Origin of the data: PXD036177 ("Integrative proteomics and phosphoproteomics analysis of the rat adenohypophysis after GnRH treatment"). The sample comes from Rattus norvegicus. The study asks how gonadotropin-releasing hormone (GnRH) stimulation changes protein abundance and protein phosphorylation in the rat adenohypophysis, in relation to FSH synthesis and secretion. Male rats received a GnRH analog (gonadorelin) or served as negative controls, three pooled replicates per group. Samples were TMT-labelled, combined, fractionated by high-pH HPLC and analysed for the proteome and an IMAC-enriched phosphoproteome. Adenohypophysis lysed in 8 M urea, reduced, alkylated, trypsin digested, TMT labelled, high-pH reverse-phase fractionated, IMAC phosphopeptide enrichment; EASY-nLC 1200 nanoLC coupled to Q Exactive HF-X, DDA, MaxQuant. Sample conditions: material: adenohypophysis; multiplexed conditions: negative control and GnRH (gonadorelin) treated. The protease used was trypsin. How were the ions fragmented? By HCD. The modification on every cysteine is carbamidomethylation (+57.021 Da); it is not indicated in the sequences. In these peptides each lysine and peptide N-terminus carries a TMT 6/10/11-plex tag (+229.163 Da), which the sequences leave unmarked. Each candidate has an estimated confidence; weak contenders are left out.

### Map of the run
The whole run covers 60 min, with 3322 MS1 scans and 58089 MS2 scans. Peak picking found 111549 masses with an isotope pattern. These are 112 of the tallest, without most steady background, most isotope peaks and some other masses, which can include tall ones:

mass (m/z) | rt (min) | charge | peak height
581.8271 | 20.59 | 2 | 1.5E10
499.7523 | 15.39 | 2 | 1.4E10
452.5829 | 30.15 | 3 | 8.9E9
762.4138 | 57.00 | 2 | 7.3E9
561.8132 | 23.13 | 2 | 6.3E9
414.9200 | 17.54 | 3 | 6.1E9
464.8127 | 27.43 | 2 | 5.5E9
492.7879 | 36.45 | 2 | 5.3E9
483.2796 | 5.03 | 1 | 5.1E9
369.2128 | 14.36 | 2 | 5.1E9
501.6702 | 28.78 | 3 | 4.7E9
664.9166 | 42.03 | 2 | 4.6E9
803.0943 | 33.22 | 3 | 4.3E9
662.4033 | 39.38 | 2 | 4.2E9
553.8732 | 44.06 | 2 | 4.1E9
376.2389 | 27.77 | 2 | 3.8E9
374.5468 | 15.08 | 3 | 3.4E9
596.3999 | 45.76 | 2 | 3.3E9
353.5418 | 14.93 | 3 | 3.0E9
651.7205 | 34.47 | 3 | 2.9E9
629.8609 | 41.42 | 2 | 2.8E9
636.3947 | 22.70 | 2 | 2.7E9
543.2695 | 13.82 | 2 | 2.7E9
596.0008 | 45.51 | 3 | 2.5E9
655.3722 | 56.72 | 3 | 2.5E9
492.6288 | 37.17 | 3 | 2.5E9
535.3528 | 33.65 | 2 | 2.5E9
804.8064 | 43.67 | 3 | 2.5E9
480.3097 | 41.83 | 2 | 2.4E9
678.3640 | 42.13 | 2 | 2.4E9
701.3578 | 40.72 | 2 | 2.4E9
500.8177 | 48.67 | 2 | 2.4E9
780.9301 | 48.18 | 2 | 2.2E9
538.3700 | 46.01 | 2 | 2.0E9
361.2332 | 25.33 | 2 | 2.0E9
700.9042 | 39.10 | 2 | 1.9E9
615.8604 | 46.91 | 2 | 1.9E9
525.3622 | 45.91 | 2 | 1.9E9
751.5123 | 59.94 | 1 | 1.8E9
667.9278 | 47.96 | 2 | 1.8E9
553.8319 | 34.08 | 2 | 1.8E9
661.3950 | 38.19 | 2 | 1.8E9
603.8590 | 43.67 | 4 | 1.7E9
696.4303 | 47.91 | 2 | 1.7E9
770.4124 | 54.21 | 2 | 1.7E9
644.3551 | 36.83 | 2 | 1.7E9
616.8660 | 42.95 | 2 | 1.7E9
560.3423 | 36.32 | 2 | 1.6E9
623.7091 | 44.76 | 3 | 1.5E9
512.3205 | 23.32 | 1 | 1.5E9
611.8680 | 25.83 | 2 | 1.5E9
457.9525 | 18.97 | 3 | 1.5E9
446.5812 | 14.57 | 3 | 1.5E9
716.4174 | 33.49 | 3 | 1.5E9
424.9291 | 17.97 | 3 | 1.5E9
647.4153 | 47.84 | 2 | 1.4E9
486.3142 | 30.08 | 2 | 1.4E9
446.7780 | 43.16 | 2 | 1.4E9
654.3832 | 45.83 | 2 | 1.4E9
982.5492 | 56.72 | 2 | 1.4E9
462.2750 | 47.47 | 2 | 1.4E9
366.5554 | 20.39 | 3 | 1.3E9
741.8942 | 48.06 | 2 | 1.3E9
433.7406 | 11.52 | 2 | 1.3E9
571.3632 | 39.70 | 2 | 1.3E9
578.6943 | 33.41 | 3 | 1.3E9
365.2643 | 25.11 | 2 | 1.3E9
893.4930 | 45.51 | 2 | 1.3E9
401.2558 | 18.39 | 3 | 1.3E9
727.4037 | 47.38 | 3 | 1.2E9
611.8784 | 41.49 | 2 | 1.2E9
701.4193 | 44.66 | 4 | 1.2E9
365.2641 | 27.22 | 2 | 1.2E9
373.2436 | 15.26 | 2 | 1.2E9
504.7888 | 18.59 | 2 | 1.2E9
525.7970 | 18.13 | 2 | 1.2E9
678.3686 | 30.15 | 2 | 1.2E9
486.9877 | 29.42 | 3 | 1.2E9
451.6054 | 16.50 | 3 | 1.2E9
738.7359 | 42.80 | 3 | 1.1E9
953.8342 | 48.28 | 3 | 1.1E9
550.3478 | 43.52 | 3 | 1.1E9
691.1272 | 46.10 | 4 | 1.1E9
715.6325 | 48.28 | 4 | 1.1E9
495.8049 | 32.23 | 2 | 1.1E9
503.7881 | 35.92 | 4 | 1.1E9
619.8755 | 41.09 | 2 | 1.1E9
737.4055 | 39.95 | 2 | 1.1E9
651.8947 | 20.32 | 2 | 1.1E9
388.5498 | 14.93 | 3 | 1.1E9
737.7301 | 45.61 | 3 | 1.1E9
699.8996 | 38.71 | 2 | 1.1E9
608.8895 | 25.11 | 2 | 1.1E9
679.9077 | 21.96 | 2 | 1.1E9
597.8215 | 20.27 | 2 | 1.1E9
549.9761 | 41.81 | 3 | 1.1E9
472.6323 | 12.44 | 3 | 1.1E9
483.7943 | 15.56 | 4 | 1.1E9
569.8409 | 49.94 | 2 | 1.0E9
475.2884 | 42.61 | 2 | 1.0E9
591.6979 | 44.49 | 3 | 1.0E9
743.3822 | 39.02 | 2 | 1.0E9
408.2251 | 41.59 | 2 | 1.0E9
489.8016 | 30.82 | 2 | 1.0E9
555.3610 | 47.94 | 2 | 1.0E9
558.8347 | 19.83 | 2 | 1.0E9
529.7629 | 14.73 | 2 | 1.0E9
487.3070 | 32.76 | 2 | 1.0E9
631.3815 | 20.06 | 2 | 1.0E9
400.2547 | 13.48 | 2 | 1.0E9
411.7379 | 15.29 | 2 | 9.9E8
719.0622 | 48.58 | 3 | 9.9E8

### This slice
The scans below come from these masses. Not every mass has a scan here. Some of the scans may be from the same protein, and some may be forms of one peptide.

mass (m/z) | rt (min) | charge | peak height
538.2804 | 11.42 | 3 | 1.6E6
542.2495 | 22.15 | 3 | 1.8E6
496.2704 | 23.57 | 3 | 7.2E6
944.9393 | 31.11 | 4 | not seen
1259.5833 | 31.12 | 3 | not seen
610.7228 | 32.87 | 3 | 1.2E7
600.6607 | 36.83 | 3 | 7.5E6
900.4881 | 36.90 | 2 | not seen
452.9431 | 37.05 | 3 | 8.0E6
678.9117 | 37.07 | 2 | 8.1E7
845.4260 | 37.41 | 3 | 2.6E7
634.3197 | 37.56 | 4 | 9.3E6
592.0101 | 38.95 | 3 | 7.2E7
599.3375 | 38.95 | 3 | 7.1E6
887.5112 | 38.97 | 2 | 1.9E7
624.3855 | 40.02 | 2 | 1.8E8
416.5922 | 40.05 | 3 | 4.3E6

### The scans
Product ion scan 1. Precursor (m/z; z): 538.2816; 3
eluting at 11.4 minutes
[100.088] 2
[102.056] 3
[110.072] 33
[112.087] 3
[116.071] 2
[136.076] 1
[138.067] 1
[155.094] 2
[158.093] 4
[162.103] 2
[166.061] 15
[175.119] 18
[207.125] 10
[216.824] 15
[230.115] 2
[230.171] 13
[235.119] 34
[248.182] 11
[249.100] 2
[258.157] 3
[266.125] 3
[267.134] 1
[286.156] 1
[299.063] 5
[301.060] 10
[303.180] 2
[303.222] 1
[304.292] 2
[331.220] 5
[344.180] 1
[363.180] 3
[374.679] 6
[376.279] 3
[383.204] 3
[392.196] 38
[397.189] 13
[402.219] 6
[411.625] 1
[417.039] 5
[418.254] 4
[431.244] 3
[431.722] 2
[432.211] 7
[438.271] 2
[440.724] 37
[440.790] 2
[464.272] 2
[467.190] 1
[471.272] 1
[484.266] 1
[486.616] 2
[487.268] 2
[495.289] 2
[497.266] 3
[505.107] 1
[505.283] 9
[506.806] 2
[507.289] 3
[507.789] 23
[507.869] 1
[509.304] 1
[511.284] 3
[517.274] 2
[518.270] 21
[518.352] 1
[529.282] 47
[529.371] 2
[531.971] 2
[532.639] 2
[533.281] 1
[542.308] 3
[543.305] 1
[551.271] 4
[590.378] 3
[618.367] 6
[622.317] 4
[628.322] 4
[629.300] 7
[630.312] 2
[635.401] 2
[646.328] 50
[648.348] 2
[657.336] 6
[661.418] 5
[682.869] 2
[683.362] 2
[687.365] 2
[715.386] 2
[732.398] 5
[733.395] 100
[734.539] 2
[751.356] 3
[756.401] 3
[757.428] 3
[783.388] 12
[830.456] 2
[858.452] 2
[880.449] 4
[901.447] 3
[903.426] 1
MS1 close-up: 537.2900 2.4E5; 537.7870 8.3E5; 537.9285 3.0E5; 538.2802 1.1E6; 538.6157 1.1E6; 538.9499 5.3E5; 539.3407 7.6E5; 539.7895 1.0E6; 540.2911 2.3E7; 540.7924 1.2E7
Fragment matches: imm. H at 110.07, imm. R-NH3 at 112.09, y1-NH3 at 158.09, y1 at 175.12, PH-CO internal at 207.13, tag ion at 230.17, PH internal at 235.12, HQ internal at 266.13, y2-NH3 at 286.16, y2 at 303.18, a1 at 303.22, b1 at 331.22, PHQ internal at 363.18, y6++ at 392.20, b2 at 418.25, y3 at 431.24, y7-H2O++ at 431.72, y7-NH3++ at 432.21, y7++ at 440.72, b7++ at 484.27, b3-H2O at 487.27, b3 at 505.28, y4 at 518.27, b4 at 618.37, y5-H2O at 628.32, y5-NH3 at 629.30, y5 at 646.33, b5-H2O at 715.39, b5 at 733.40, y6 at 783.39, b6 at 830.46, y7 at 880.45
Best hit: TSSLDPHQSQQR 99%

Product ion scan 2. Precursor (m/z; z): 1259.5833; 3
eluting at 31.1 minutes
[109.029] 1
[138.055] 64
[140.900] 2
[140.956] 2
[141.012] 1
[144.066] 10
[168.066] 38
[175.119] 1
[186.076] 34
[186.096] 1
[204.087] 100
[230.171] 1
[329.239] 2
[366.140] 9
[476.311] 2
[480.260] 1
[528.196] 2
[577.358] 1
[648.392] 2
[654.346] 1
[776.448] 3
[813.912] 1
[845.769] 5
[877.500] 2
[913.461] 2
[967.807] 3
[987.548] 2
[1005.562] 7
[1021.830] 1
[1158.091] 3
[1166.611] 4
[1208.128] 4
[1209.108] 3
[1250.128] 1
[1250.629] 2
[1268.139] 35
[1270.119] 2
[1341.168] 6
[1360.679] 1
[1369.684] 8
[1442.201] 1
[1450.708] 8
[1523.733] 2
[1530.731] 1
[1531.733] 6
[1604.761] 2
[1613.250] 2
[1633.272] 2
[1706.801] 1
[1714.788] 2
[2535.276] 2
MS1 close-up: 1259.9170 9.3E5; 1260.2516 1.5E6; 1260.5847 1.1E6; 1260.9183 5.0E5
Fragment matches: oxonium HexNAc fragment at 138.06, oxonium HexNAc fragment at 144.07, oxonium HexNAc-2H2O at 168.07, y1 at 175.12, oxonium HexNAc-H2O at 186.08, oxonium HexNAc at 204.09, tag ion at 230.17, b1 at 329.24, oxonium HexHexNAc at 366.14, b2 at 476.31, y4 at 480.26, oxonium Hex2HexNAc at 528.20, b3 at 577.36, b4 at 648.39, b5 at 776.45, Y1+++ at 845.77, b6 at 877.50, Y2+++ at 913.46, b7-H2O at 987.55, b7 at 1005.56, Y0++ at 1166.61, Y1++ at 1268.14, Y1+Fuc++ at 1341.17, Y2++ at 1369.68, Y3++ at 1450.71, Y4++ at 1531.73, Y1 at 2535.28
Best hit: VFTAQTQPHEEQLN[Glycan:HexNAc4Hex3Fuc1]GTFR 90%

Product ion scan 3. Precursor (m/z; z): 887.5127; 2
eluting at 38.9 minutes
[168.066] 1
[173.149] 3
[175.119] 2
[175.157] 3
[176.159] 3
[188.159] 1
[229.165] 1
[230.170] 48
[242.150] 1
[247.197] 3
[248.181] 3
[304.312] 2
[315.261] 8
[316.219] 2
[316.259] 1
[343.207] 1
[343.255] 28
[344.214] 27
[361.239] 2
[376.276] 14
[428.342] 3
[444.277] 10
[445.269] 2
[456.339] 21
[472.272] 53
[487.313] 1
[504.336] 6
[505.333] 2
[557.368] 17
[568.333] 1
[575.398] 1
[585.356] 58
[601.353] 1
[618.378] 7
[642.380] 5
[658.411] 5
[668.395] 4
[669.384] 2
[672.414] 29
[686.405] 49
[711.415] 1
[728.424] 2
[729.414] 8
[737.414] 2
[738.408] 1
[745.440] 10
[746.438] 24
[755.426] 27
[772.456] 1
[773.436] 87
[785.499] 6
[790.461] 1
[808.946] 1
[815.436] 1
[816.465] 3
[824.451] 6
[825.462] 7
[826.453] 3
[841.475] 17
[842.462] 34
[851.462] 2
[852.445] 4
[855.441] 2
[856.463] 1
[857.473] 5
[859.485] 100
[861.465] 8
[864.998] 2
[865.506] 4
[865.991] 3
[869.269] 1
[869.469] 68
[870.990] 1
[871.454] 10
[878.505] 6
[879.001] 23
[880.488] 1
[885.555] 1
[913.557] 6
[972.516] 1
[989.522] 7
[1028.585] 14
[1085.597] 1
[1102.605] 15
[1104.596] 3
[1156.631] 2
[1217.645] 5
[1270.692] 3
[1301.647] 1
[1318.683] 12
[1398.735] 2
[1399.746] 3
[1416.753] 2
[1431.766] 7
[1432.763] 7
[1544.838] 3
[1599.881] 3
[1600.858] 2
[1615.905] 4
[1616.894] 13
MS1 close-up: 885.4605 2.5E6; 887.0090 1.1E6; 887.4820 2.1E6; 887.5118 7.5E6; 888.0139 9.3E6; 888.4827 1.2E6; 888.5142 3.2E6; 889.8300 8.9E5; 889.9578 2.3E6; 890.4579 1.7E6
Fragment matches: tag ion at 230.17, a1 at 315.26, b1 at 343.26, y1 at 376.28, a2 at 428.34, b2 at 456.34, y2-NH3 at 487.31, y2 at 504.34, y3-NH3 at 601.35, y3 at 618.38, b4 at 672.41, y4-H2O at 728.42, y4-NH3 at 729.41, y4 at 746.44, b5 at 785.50, y5 at 861.47, precursor-H2O++ at 878.51, precursor-NH3++ at 879.00, b6 at 913.56, y6 at 989.52, b7 at 1028.59, y7 at 1102.61, y8 at 1217.65, b9 at 1270.69, y9-NH3 at 1301.65, y9 at 1318.68, b10 at 1398.74, b10 isotope at 1399.75, y10 at 1431.77, y10 isotope at 1432.76
Best hit: LITDLQDQNQK 99%

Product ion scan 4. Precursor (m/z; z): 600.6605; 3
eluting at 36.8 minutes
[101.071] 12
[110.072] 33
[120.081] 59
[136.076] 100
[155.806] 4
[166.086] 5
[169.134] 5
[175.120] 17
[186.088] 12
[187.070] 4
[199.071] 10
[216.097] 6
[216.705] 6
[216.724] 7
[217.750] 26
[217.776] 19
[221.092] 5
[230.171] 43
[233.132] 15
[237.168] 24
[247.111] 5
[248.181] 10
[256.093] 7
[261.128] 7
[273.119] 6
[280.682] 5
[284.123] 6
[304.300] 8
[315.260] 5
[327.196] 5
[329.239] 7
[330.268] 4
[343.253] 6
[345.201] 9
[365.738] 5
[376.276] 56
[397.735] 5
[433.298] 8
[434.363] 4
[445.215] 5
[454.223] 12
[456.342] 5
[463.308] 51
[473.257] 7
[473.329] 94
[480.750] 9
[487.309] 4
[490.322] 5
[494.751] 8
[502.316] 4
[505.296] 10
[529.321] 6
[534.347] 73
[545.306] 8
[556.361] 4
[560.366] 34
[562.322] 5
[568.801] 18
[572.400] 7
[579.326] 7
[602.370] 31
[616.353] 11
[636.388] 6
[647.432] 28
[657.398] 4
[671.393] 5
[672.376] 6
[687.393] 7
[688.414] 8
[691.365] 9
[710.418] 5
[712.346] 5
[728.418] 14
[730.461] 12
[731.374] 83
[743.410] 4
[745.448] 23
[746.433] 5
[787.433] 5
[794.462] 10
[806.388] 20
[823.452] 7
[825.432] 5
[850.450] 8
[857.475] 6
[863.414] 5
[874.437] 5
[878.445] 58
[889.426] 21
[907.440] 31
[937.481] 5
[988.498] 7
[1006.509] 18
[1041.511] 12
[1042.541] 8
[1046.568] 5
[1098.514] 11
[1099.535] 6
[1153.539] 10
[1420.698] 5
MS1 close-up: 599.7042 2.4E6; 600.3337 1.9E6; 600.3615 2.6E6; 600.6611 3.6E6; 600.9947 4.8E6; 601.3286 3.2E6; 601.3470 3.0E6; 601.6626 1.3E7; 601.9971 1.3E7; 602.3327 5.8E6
Fragment matches: imm. Q at 101.07, imm. F at 120.08, tag ion at 230.17, y5-CH4SO++ at 365.74, y1 at 376.28, y5++ at 397.74, y2 at 463.31, b2 at 505.30, y3 at 534.35, b3 at 562.32, precursor-CH4SO+++ at 579.33, y4 at 647.43, b4 at 691.37, y5 at 794.46, b5 at 806.39, b6-H2O at 889.43, b6 at 907.44, b7-H2O at 988.50, b7 at 1006.51, b8 at 1153.54
Best hit: FQGEDTVM[Oxidation]IASK 99%

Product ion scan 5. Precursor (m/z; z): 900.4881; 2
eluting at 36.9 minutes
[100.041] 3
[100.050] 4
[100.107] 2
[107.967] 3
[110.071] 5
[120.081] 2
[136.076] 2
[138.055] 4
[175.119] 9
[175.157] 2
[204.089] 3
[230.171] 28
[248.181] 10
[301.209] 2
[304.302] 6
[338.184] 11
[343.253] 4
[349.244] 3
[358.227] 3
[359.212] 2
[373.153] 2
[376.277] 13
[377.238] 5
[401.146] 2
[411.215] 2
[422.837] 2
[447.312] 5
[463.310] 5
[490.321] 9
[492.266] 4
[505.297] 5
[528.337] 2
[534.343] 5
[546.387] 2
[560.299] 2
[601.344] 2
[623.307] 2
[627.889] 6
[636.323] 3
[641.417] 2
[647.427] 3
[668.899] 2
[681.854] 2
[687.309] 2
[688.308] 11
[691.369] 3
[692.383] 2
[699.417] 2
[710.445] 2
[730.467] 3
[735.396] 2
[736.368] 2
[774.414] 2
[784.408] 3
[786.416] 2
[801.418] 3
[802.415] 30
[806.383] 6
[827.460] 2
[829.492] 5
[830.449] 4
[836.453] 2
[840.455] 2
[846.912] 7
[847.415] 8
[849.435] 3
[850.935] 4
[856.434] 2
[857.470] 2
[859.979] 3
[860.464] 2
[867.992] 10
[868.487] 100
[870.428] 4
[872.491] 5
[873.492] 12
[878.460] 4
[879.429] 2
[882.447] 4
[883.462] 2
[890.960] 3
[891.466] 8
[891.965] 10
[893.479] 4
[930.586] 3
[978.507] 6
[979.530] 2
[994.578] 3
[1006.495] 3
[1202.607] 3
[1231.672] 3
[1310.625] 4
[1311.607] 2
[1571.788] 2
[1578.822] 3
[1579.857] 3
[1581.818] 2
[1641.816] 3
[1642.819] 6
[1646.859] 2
The same neutral mass as scan 4, at another charge and at about the same time. Recurring here: that scan's b2, b4, b5, b7, y1, y2, y3 and y4.
Fragment matches: imm. F at 120.08, tag ion at 230.17, a1 at 349.24, y1 at 376.28, b1 at 377.24, y2 at 463.31, b2 at 505.30, y3 at 534.34, y4 at 647.43, b4 at 691.37, y5-CH4SO at 730.47, b5 at 806.38, precursor-CH4SO++ at 868.49, precursor-H2O++ at 891.47, precursor-NH3++ at 891.97, y7-CH4SO at 930.59, a7 at 978.51, y7 at 994.58, b7 at 1006.50, y10-CH4SO at 1231.67
Best hit: FQGEDTVM[Oxidation]IASK 90%

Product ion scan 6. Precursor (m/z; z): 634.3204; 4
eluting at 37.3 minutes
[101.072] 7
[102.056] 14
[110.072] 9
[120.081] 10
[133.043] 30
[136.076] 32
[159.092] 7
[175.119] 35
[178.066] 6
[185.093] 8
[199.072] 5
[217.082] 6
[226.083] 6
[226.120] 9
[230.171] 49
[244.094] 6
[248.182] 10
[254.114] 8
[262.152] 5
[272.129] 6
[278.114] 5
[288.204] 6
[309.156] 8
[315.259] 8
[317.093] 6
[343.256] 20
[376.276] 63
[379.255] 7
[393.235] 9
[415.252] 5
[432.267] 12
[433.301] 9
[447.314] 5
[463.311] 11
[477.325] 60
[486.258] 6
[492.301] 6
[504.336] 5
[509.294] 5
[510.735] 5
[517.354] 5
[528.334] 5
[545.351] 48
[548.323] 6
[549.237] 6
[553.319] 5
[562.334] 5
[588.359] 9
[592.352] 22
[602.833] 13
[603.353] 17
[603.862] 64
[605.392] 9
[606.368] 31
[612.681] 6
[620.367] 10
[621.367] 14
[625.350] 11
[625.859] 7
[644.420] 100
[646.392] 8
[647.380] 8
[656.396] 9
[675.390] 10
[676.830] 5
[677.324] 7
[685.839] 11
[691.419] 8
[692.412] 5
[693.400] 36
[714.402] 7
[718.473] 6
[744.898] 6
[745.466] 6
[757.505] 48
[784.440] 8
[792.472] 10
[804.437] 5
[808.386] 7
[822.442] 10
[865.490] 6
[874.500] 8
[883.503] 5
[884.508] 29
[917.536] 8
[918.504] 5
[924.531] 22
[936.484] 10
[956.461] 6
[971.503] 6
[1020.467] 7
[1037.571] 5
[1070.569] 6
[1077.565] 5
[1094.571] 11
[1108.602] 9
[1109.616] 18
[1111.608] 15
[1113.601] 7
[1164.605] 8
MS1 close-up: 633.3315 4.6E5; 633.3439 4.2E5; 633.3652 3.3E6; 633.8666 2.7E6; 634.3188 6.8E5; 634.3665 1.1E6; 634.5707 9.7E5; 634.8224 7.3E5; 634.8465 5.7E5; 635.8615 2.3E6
Fragment matches: imm. E at 102.06, imm. C(cam) at 133.04, imm. Y at 136.08, tag ion at 230.17, y1 at 376.28, b2 at 432.27, y2 at 477.33, a3 at 517.35, b3 at 545.35, y3-H2O at 588.36, y3 at 606.37, b4 at 644.42, y4-H2O at 675.39, y10-H2O++ at 676.83, y10-NH3++ at 677.32, y10++ at 685.84, y4 at 693.40, b5 at 757.51, y5-H2O at 804.44, y5 at 822.44, b6 at 917.54, y6 at 936.48, b7 at 1077.57, b8 at 1164.61
Best hit: TTIVICCSPSSYNESETK 99%

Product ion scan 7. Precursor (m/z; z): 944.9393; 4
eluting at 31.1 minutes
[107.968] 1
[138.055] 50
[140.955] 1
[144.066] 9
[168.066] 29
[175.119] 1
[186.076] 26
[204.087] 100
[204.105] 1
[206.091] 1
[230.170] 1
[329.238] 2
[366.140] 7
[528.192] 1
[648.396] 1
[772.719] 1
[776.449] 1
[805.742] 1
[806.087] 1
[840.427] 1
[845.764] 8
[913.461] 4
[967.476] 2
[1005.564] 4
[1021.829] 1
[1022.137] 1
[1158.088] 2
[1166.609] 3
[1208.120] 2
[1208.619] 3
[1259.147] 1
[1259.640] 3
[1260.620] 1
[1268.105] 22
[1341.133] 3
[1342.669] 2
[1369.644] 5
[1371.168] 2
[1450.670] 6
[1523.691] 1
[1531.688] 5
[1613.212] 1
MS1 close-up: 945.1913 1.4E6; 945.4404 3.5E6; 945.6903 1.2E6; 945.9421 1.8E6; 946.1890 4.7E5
Fragment matches: oxonium HexNAc fragment at 138.06, oxonium HexNAc fragment at 144.07, oxonium HexNAc-2H2O at 168.07, y1 at 175.12, oxonium HexNAc-H2O at 186.08, oxonium HexNAc at 204.09, tag ion at 230.17, b1 at 329.24, oxonium HexHexNAc at 366.14, oxonium Hex2HexNAc at 528.19, b4 at 648.40, b5 at 776.45, Y1+++ at 845.76, Y2+++ at 913.46, Y3+++ at 967.48, b7 at 1005.56, Y0++ at 1166.61
Best hit: VFTAQTQPHEEQLNGTFR with an N-glycan of about 1445 Da, composition not settled 90%

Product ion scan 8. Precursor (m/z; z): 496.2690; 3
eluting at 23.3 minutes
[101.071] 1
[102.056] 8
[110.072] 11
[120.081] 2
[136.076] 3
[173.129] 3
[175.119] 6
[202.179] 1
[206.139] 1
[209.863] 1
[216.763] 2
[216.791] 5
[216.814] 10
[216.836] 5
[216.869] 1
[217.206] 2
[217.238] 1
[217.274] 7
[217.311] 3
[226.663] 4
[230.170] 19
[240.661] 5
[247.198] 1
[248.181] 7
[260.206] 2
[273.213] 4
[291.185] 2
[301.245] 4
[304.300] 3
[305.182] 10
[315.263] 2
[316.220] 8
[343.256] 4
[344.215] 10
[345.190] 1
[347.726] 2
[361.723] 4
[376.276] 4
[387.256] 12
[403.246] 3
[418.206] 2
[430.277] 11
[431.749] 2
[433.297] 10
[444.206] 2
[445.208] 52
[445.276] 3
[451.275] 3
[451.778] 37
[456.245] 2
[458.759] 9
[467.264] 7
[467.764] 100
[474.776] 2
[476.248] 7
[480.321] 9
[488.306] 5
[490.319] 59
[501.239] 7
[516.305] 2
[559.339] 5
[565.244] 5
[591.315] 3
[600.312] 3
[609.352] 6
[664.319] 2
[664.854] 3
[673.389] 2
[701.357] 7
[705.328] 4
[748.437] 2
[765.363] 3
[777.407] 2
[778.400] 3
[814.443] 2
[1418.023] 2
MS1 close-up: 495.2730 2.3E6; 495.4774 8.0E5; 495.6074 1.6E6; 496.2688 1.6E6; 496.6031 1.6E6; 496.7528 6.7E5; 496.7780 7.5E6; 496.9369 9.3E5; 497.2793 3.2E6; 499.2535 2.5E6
Fragment matches: imm. Q at 101.07, imm. E at 102.06, imm. H at 110.07, y1 at 175.12, tag ion at 230.17, b2++ at 240.66, b3++ at 305.18, a1 at 315.26, b1 at 343.26, b4++ at 361.72, b5-H2O++ at 403.25, y3 at 418.21, b2 at 480.32, y4 at 565.24, y5-CH4SO at 600.31, b3 at 609.35, y5 at 664.32, y6-CH4SO at 701.36, y6 at 765.36, y7-CH4SO at 814.44
Best hit: LHELTVM[Oxidation]QDR 90%

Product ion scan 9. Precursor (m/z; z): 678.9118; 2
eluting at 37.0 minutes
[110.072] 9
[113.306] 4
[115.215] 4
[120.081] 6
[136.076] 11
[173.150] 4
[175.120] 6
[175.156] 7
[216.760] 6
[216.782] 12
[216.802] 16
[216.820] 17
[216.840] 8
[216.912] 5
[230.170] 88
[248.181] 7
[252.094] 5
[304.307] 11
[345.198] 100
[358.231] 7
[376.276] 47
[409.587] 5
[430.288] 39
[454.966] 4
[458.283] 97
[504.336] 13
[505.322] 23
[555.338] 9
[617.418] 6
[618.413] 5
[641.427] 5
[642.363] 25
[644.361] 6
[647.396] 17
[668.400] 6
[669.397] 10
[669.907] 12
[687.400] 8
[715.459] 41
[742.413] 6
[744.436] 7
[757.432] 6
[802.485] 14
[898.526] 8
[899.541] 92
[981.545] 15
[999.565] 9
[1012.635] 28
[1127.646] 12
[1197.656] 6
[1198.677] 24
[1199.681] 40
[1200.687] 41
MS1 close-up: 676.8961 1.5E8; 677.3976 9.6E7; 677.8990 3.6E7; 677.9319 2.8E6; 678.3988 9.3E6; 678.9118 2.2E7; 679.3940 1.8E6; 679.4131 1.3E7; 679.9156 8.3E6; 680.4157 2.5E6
Fragment matches: tag ion at 230.17, b1 at 345.20, y4++ at 358.23, y1 at 376.28, a2 at 430.29, b2 at 458.28, y2 at 505.32, b3 at 555.34, y3 at 618.41, b4 at 642.36, precursor-H2O++ at 669.91, y4 at 715.46, y5 at 802.49, y6 at 899.54, b7 at 981.55, y7 at 1012.64
Best hit: DLPSPIEK 99%

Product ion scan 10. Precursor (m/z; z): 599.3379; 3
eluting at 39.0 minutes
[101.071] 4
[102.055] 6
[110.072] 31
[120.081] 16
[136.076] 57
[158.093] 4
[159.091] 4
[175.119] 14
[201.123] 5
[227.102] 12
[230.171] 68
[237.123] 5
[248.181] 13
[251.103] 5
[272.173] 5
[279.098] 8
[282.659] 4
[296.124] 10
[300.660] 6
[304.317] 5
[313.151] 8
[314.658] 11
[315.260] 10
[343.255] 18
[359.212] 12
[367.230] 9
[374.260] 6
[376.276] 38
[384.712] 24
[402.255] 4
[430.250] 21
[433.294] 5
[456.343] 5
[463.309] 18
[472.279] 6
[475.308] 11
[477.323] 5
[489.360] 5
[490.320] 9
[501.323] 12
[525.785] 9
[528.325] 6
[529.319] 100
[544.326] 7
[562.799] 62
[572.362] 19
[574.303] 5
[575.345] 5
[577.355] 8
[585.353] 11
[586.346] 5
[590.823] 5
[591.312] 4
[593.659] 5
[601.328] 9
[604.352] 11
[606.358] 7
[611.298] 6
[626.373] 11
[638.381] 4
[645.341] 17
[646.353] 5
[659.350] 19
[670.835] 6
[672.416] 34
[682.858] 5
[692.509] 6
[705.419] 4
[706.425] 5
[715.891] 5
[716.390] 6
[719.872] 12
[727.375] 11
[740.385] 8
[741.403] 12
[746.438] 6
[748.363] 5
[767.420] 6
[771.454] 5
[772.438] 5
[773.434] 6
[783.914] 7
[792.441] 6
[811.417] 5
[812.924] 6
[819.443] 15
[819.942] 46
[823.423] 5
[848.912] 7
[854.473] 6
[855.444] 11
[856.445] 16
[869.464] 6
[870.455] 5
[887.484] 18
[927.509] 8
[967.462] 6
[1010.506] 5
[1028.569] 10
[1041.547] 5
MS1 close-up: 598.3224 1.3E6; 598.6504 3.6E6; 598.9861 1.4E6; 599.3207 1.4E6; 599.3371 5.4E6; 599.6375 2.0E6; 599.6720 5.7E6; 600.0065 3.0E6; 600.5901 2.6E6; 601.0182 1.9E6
Against scan 3, the neutral mass is about 21.98 Da heavier. Shared peaks include that scan's b1, b2, b4, y1 and y4.
Fragment matches: imm. Q at 101.07, tag ion at 230.17, a1 at 315.26, b1 at 343.26, y1 at 376.28, b2 at 456.34, y7++ at 562.80, precursor-NH3+++ at 593.66, y9++ at 670.84, b4 at 672.42, y10++ at 727.38, y4 at 746.44
Best hit: LITDLQDQNQK, carrying a sodium ion in place of a proton (+21.982 Da) at an undetermined site 90%

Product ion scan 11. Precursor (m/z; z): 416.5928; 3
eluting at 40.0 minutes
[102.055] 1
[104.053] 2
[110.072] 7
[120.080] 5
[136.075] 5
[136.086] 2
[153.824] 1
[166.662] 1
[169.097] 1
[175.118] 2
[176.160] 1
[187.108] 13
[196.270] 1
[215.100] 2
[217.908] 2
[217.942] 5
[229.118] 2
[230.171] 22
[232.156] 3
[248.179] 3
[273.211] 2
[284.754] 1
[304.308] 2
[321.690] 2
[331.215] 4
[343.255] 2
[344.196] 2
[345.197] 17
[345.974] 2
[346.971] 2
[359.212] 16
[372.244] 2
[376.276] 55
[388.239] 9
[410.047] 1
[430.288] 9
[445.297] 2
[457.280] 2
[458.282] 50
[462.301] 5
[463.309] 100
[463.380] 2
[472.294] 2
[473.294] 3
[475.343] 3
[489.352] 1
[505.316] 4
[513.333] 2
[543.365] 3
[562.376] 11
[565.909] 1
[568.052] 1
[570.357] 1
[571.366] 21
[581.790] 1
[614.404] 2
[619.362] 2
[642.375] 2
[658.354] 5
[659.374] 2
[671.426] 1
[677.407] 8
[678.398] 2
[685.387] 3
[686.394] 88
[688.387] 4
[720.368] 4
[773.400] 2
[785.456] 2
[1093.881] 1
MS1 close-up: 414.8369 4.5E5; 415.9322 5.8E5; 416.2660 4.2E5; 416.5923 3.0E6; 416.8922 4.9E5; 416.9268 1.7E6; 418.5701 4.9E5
Fragment matches: VS-H2O internal at 169.10, VS internal at 187.11, LD internal at 229.12, tag ion at 230.17, y2++ at 232.16, b1 at 345.20, y1 at 376.28, a2 at 430.29, y2-H2O at 445.30, b2 at 458.28, y2 at 463.31, a3 at 543.37, y3 at 562.38, b3 at 571.37, y4 at 677.41, b4 at 686.39, b5 at 785.46
Best hit: DLLDVSK 95%

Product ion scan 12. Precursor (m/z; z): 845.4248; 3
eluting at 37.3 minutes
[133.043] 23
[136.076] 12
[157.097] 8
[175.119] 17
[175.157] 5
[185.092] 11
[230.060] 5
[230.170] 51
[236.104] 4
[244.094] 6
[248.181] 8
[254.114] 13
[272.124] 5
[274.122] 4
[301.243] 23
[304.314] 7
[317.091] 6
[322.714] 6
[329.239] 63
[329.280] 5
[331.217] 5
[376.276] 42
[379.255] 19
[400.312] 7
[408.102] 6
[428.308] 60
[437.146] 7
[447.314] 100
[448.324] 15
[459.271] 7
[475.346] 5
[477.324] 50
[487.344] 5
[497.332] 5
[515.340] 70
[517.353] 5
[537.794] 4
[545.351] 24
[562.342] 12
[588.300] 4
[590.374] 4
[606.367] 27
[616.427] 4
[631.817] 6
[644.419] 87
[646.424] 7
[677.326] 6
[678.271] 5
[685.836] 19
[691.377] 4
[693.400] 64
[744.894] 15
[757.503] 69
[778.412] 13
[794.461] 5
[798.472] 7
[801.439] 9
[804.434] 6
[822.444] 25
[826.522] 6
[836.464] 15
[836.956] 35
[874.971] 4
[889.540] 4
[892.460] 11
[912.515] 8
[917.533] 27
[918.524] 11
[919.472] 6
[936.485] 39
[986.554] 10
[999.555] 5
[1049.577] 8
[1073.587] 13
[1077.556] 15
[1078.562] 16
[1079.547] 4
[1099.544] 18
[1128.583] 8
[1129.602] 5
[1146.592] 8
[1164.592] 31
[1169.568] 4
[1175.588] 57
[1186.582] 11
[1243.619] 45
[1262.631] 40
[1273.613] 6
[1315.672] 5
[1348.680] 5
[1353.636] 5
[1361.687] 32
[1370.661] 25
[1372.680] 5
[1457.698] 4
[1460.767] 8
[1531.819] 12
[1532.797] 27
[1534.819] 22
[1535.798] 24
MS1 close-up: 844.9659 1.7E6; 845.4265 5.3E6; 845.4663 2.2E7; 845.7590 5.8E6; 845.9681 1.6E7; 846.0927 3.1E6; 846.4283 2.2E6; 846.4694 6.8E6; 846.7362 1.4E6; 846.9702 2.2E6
Same neutral mass as scan 6, at another charge and at about the same time. The peaks in common include scan 6's b8, y1, y2, y3, y4, y5, y6 and y10++.
Fragment matches: imm. C(cam) at 133.04, imm. Y at 136.08, tag ion at 230.17, SPS-H2O internal at 254.11, SPS internal at 272.12, b1 at 331.22, y1 at 376.28, CCS internal at 408.10, y2 at 477.32, a3 at 517.35, b3 at 545.35, y3 at 606.37, a4 at 616.43, b4 at 644.42, y10-NH3++ at 677.33, PSSYNE internal at 678.27, y10++ at 685.84, y4 at 693.40, b5 at 757.50, y5-H2O at 804.43, y5 at 822.44, a6 at 889.54, b6 at 917.53, y6 at 936.49, a7 at 1049.58, b7 at 1077.56, b7 isotope at 1078.56, y7 at 1099.54, b8-H2O at 1146.59, b8 at 1164.59, y8 at 1186.58, y9 at 1273.61, b10 at 1348.68, y10-NH3 at 1353.64, y10 at 1370.66, y11 at 1457.70
Best hit: TTIVICCSPSSYNESETK 99%
Probable co-eluting peptide: VVSPWNSEDAK (2+, m/z 845.47): b2 at 428.31, y2 at 447.31, b3 at 515.34, y3 at 562.34, y5 at 778.41, b5 at 798.47, y6 at 892.46, b6 at 912.52, b7 at 999.56, b8 at 1128.58, y8 at 1175.59, b9 at 1243.62, y9 at 1262.63, y10 at 1361.69

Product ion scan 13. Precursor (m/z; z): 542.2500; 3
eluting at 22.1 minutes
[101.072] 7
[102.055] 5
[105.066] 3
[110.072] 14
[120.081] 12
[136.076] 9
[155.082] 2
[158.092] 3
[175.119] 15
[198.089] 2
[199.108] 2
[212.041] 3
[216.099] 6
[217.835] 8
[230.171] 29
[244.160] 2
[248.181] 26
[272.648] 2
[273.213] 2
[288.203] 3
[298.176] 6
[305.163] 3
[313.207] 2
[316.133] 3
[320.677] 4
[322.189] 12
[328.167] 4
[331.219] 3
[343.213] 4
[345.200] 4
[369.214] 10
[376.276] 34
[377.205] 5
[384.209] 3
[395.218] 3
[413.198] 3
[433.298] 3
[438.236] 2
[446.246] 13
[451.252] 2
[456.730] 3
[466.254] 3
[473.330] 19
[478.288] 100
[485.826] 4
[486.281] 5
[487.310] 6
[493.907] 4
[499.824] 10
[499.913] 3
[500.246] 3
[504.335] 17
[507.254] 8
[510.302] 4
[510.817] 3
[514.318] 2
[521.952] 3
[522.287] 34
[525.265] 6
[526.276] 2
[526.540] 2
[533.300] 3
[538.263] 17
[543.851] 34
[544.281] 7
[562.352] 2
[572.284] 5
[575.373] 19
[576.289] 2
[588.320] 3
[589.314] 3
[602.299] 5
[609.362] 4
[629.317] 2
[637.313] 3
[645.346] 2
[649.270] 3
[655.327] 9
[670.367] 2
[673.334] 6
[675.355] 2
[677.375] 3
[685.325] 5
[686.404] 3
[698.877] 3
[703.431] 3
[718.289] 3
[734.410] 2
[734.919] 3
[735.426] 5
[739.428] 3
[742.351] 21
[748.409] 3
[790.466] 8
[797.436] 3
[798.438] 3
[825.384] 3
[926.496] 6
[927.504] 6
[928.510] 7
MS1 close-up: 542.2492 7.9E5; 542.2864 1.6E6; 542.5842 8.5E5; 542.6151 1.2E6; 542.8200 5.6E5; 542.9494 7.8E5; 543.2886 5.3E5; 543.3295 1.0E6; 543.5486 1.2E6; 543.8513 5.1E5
Fragment matches: none
Best hit: no reliable match

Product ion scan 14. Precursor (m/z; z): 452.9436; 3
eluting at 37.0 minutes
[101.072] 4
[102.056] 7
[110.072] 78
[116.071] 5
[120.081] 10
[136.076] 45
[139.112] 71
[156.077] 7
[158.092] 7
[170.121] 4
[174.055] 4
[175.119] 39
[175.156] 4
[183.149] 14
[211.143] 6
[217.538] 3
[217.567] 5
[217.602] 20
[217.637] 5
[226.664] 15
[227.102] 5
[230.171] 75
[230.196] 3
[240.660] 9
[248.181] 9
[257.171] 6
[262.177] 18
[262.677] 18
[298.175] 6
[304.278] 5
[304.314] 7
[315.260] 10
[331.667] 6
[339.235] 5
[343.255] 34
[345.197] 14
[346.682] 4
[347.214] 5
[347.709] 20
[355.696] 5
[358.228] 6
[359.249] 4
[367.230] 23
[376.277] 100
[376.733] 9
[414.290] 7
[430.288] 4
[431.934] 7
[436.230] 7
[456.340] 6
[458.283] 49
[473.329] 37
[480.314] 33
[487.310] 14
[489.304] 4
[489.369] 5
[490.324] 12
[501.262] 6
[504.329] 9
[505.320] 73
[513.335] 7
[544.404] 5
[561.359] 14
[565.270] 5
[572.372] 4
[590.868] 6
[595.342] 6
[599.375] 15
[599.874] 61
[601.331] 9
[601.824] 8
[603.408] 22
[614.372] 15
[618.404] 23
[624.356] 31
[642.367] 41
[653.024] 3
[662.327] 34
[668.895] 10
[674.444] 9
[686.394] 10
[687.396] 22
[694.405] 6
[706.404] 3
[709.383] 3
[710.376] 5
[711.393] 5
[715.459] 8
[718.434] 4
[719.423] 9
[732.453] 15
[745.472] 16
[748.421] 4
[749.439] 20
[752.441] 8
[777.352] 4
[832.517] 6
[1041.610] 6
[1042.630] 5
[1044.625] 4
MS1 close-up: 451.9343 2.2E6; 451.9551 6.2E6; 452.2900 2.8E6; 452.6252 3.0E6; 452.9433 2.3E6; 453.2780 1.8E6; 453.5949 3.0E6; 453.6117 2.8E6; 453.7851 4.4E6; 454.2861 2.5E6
The same neutral mass as scan 9, at another charge and at about the same time. The peaks in common include scan 9's b1, b2, b4, y1, y2, y3, y4 and y4++.
Fragment matches: imm. E at 102.06, tag ion at 230.17, LPS internal at 298.18, b1 at 345.20, y4++ at 358.23, y1-NH3 at 359.25, y1 at 376.28, a2 at 430.29, b2 at 458.28, y2-H2O at 487.31, y2 at 505.32, a4 at 614.37, y3 at 618.40, b4-H2O at 624.36, b4 at 642.37, y4 at 715.46
Best hit: DLPSPIEK 99%
Probable co-eluting peptide: LHVDPENFR (3+, m/z 452.58): y1 at 175.12, y3 at 436.23, b2 at 480.31, y4 at 565.27, y5 at 662.33, b4 at 694.41, y6 at 777.35

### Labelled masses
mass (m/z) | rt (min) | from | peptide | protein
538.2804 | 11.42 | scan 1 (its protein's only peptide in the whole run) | TSSLDPHQSQQR | Stat2 (rests on one peptide)
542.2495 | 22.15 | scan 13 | unlabelled | -
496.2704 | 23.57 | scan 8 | LHELTVM[Oxidation]QDR | Kif5b
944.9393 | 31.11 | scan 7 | VFTAQTQPHEEQLNGTFR carrying about 1445 Da of N-glycan of unsettled composition | Ig gamma-2C chain C region (P20762)
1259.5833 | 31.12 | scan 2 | VFTAQTQPHEEQLN[Glycan:HexNAc4Hex3Fuc1]GTFR | Ig gamma-2C chain C region (P20762)
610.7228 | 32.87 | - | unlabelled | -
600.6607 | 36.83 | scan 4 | FQGEDTVM[Oxidation]IASK | Kif5b
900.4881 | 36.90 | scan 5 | FQGEDTVM[Oxidation]IASK | Kif5b
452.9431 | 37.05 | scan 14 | DLPSPIEK | Ig gamma-2C chain C region (P20762)
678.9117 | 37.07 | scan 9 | DLPSPIEK | Ig gamma-2C chain C region (P20762)
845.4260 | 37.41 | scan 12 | TTIVICCSPSSYNESETK | Kif5b
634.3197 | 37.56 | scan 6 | TTIVICCSPSSYNESETK | Kif5b
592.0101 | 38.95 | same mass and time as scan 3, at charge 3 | LITDLQDQNQK | Kif5b
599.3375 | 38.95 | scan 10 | LITDLQDQNQK + a sodium ion in place of a proton (+21.982 Da) (site open) | Kif5b
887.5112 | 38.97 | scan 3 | LITDLQDQNQK | Kif5b
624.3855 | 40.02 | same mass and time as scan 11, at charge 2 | DLLDVSK | Kif5b (or a close relative)
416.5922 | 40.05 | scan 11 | DLLDVSK | Kif5b (or a close relative)

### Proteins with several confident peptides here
- Scans 2, 7, 9 and 14: 2 peptides of Ig gamma-2C chain C region (P20762). These scans cover residues 166-183 and 209-216 of its 329 residues.
- Scans 3, 4, 5, 6, 8, 10, 11 and 12: 5 peptides of Kinesin-1 heavy chain (Kif5b, Q2PQA9). These scans cover residues 33-44, 144-150, 296-313, 729-739 and 765-774 of its 963 residues. 1 of the peptides could also come from a close relative.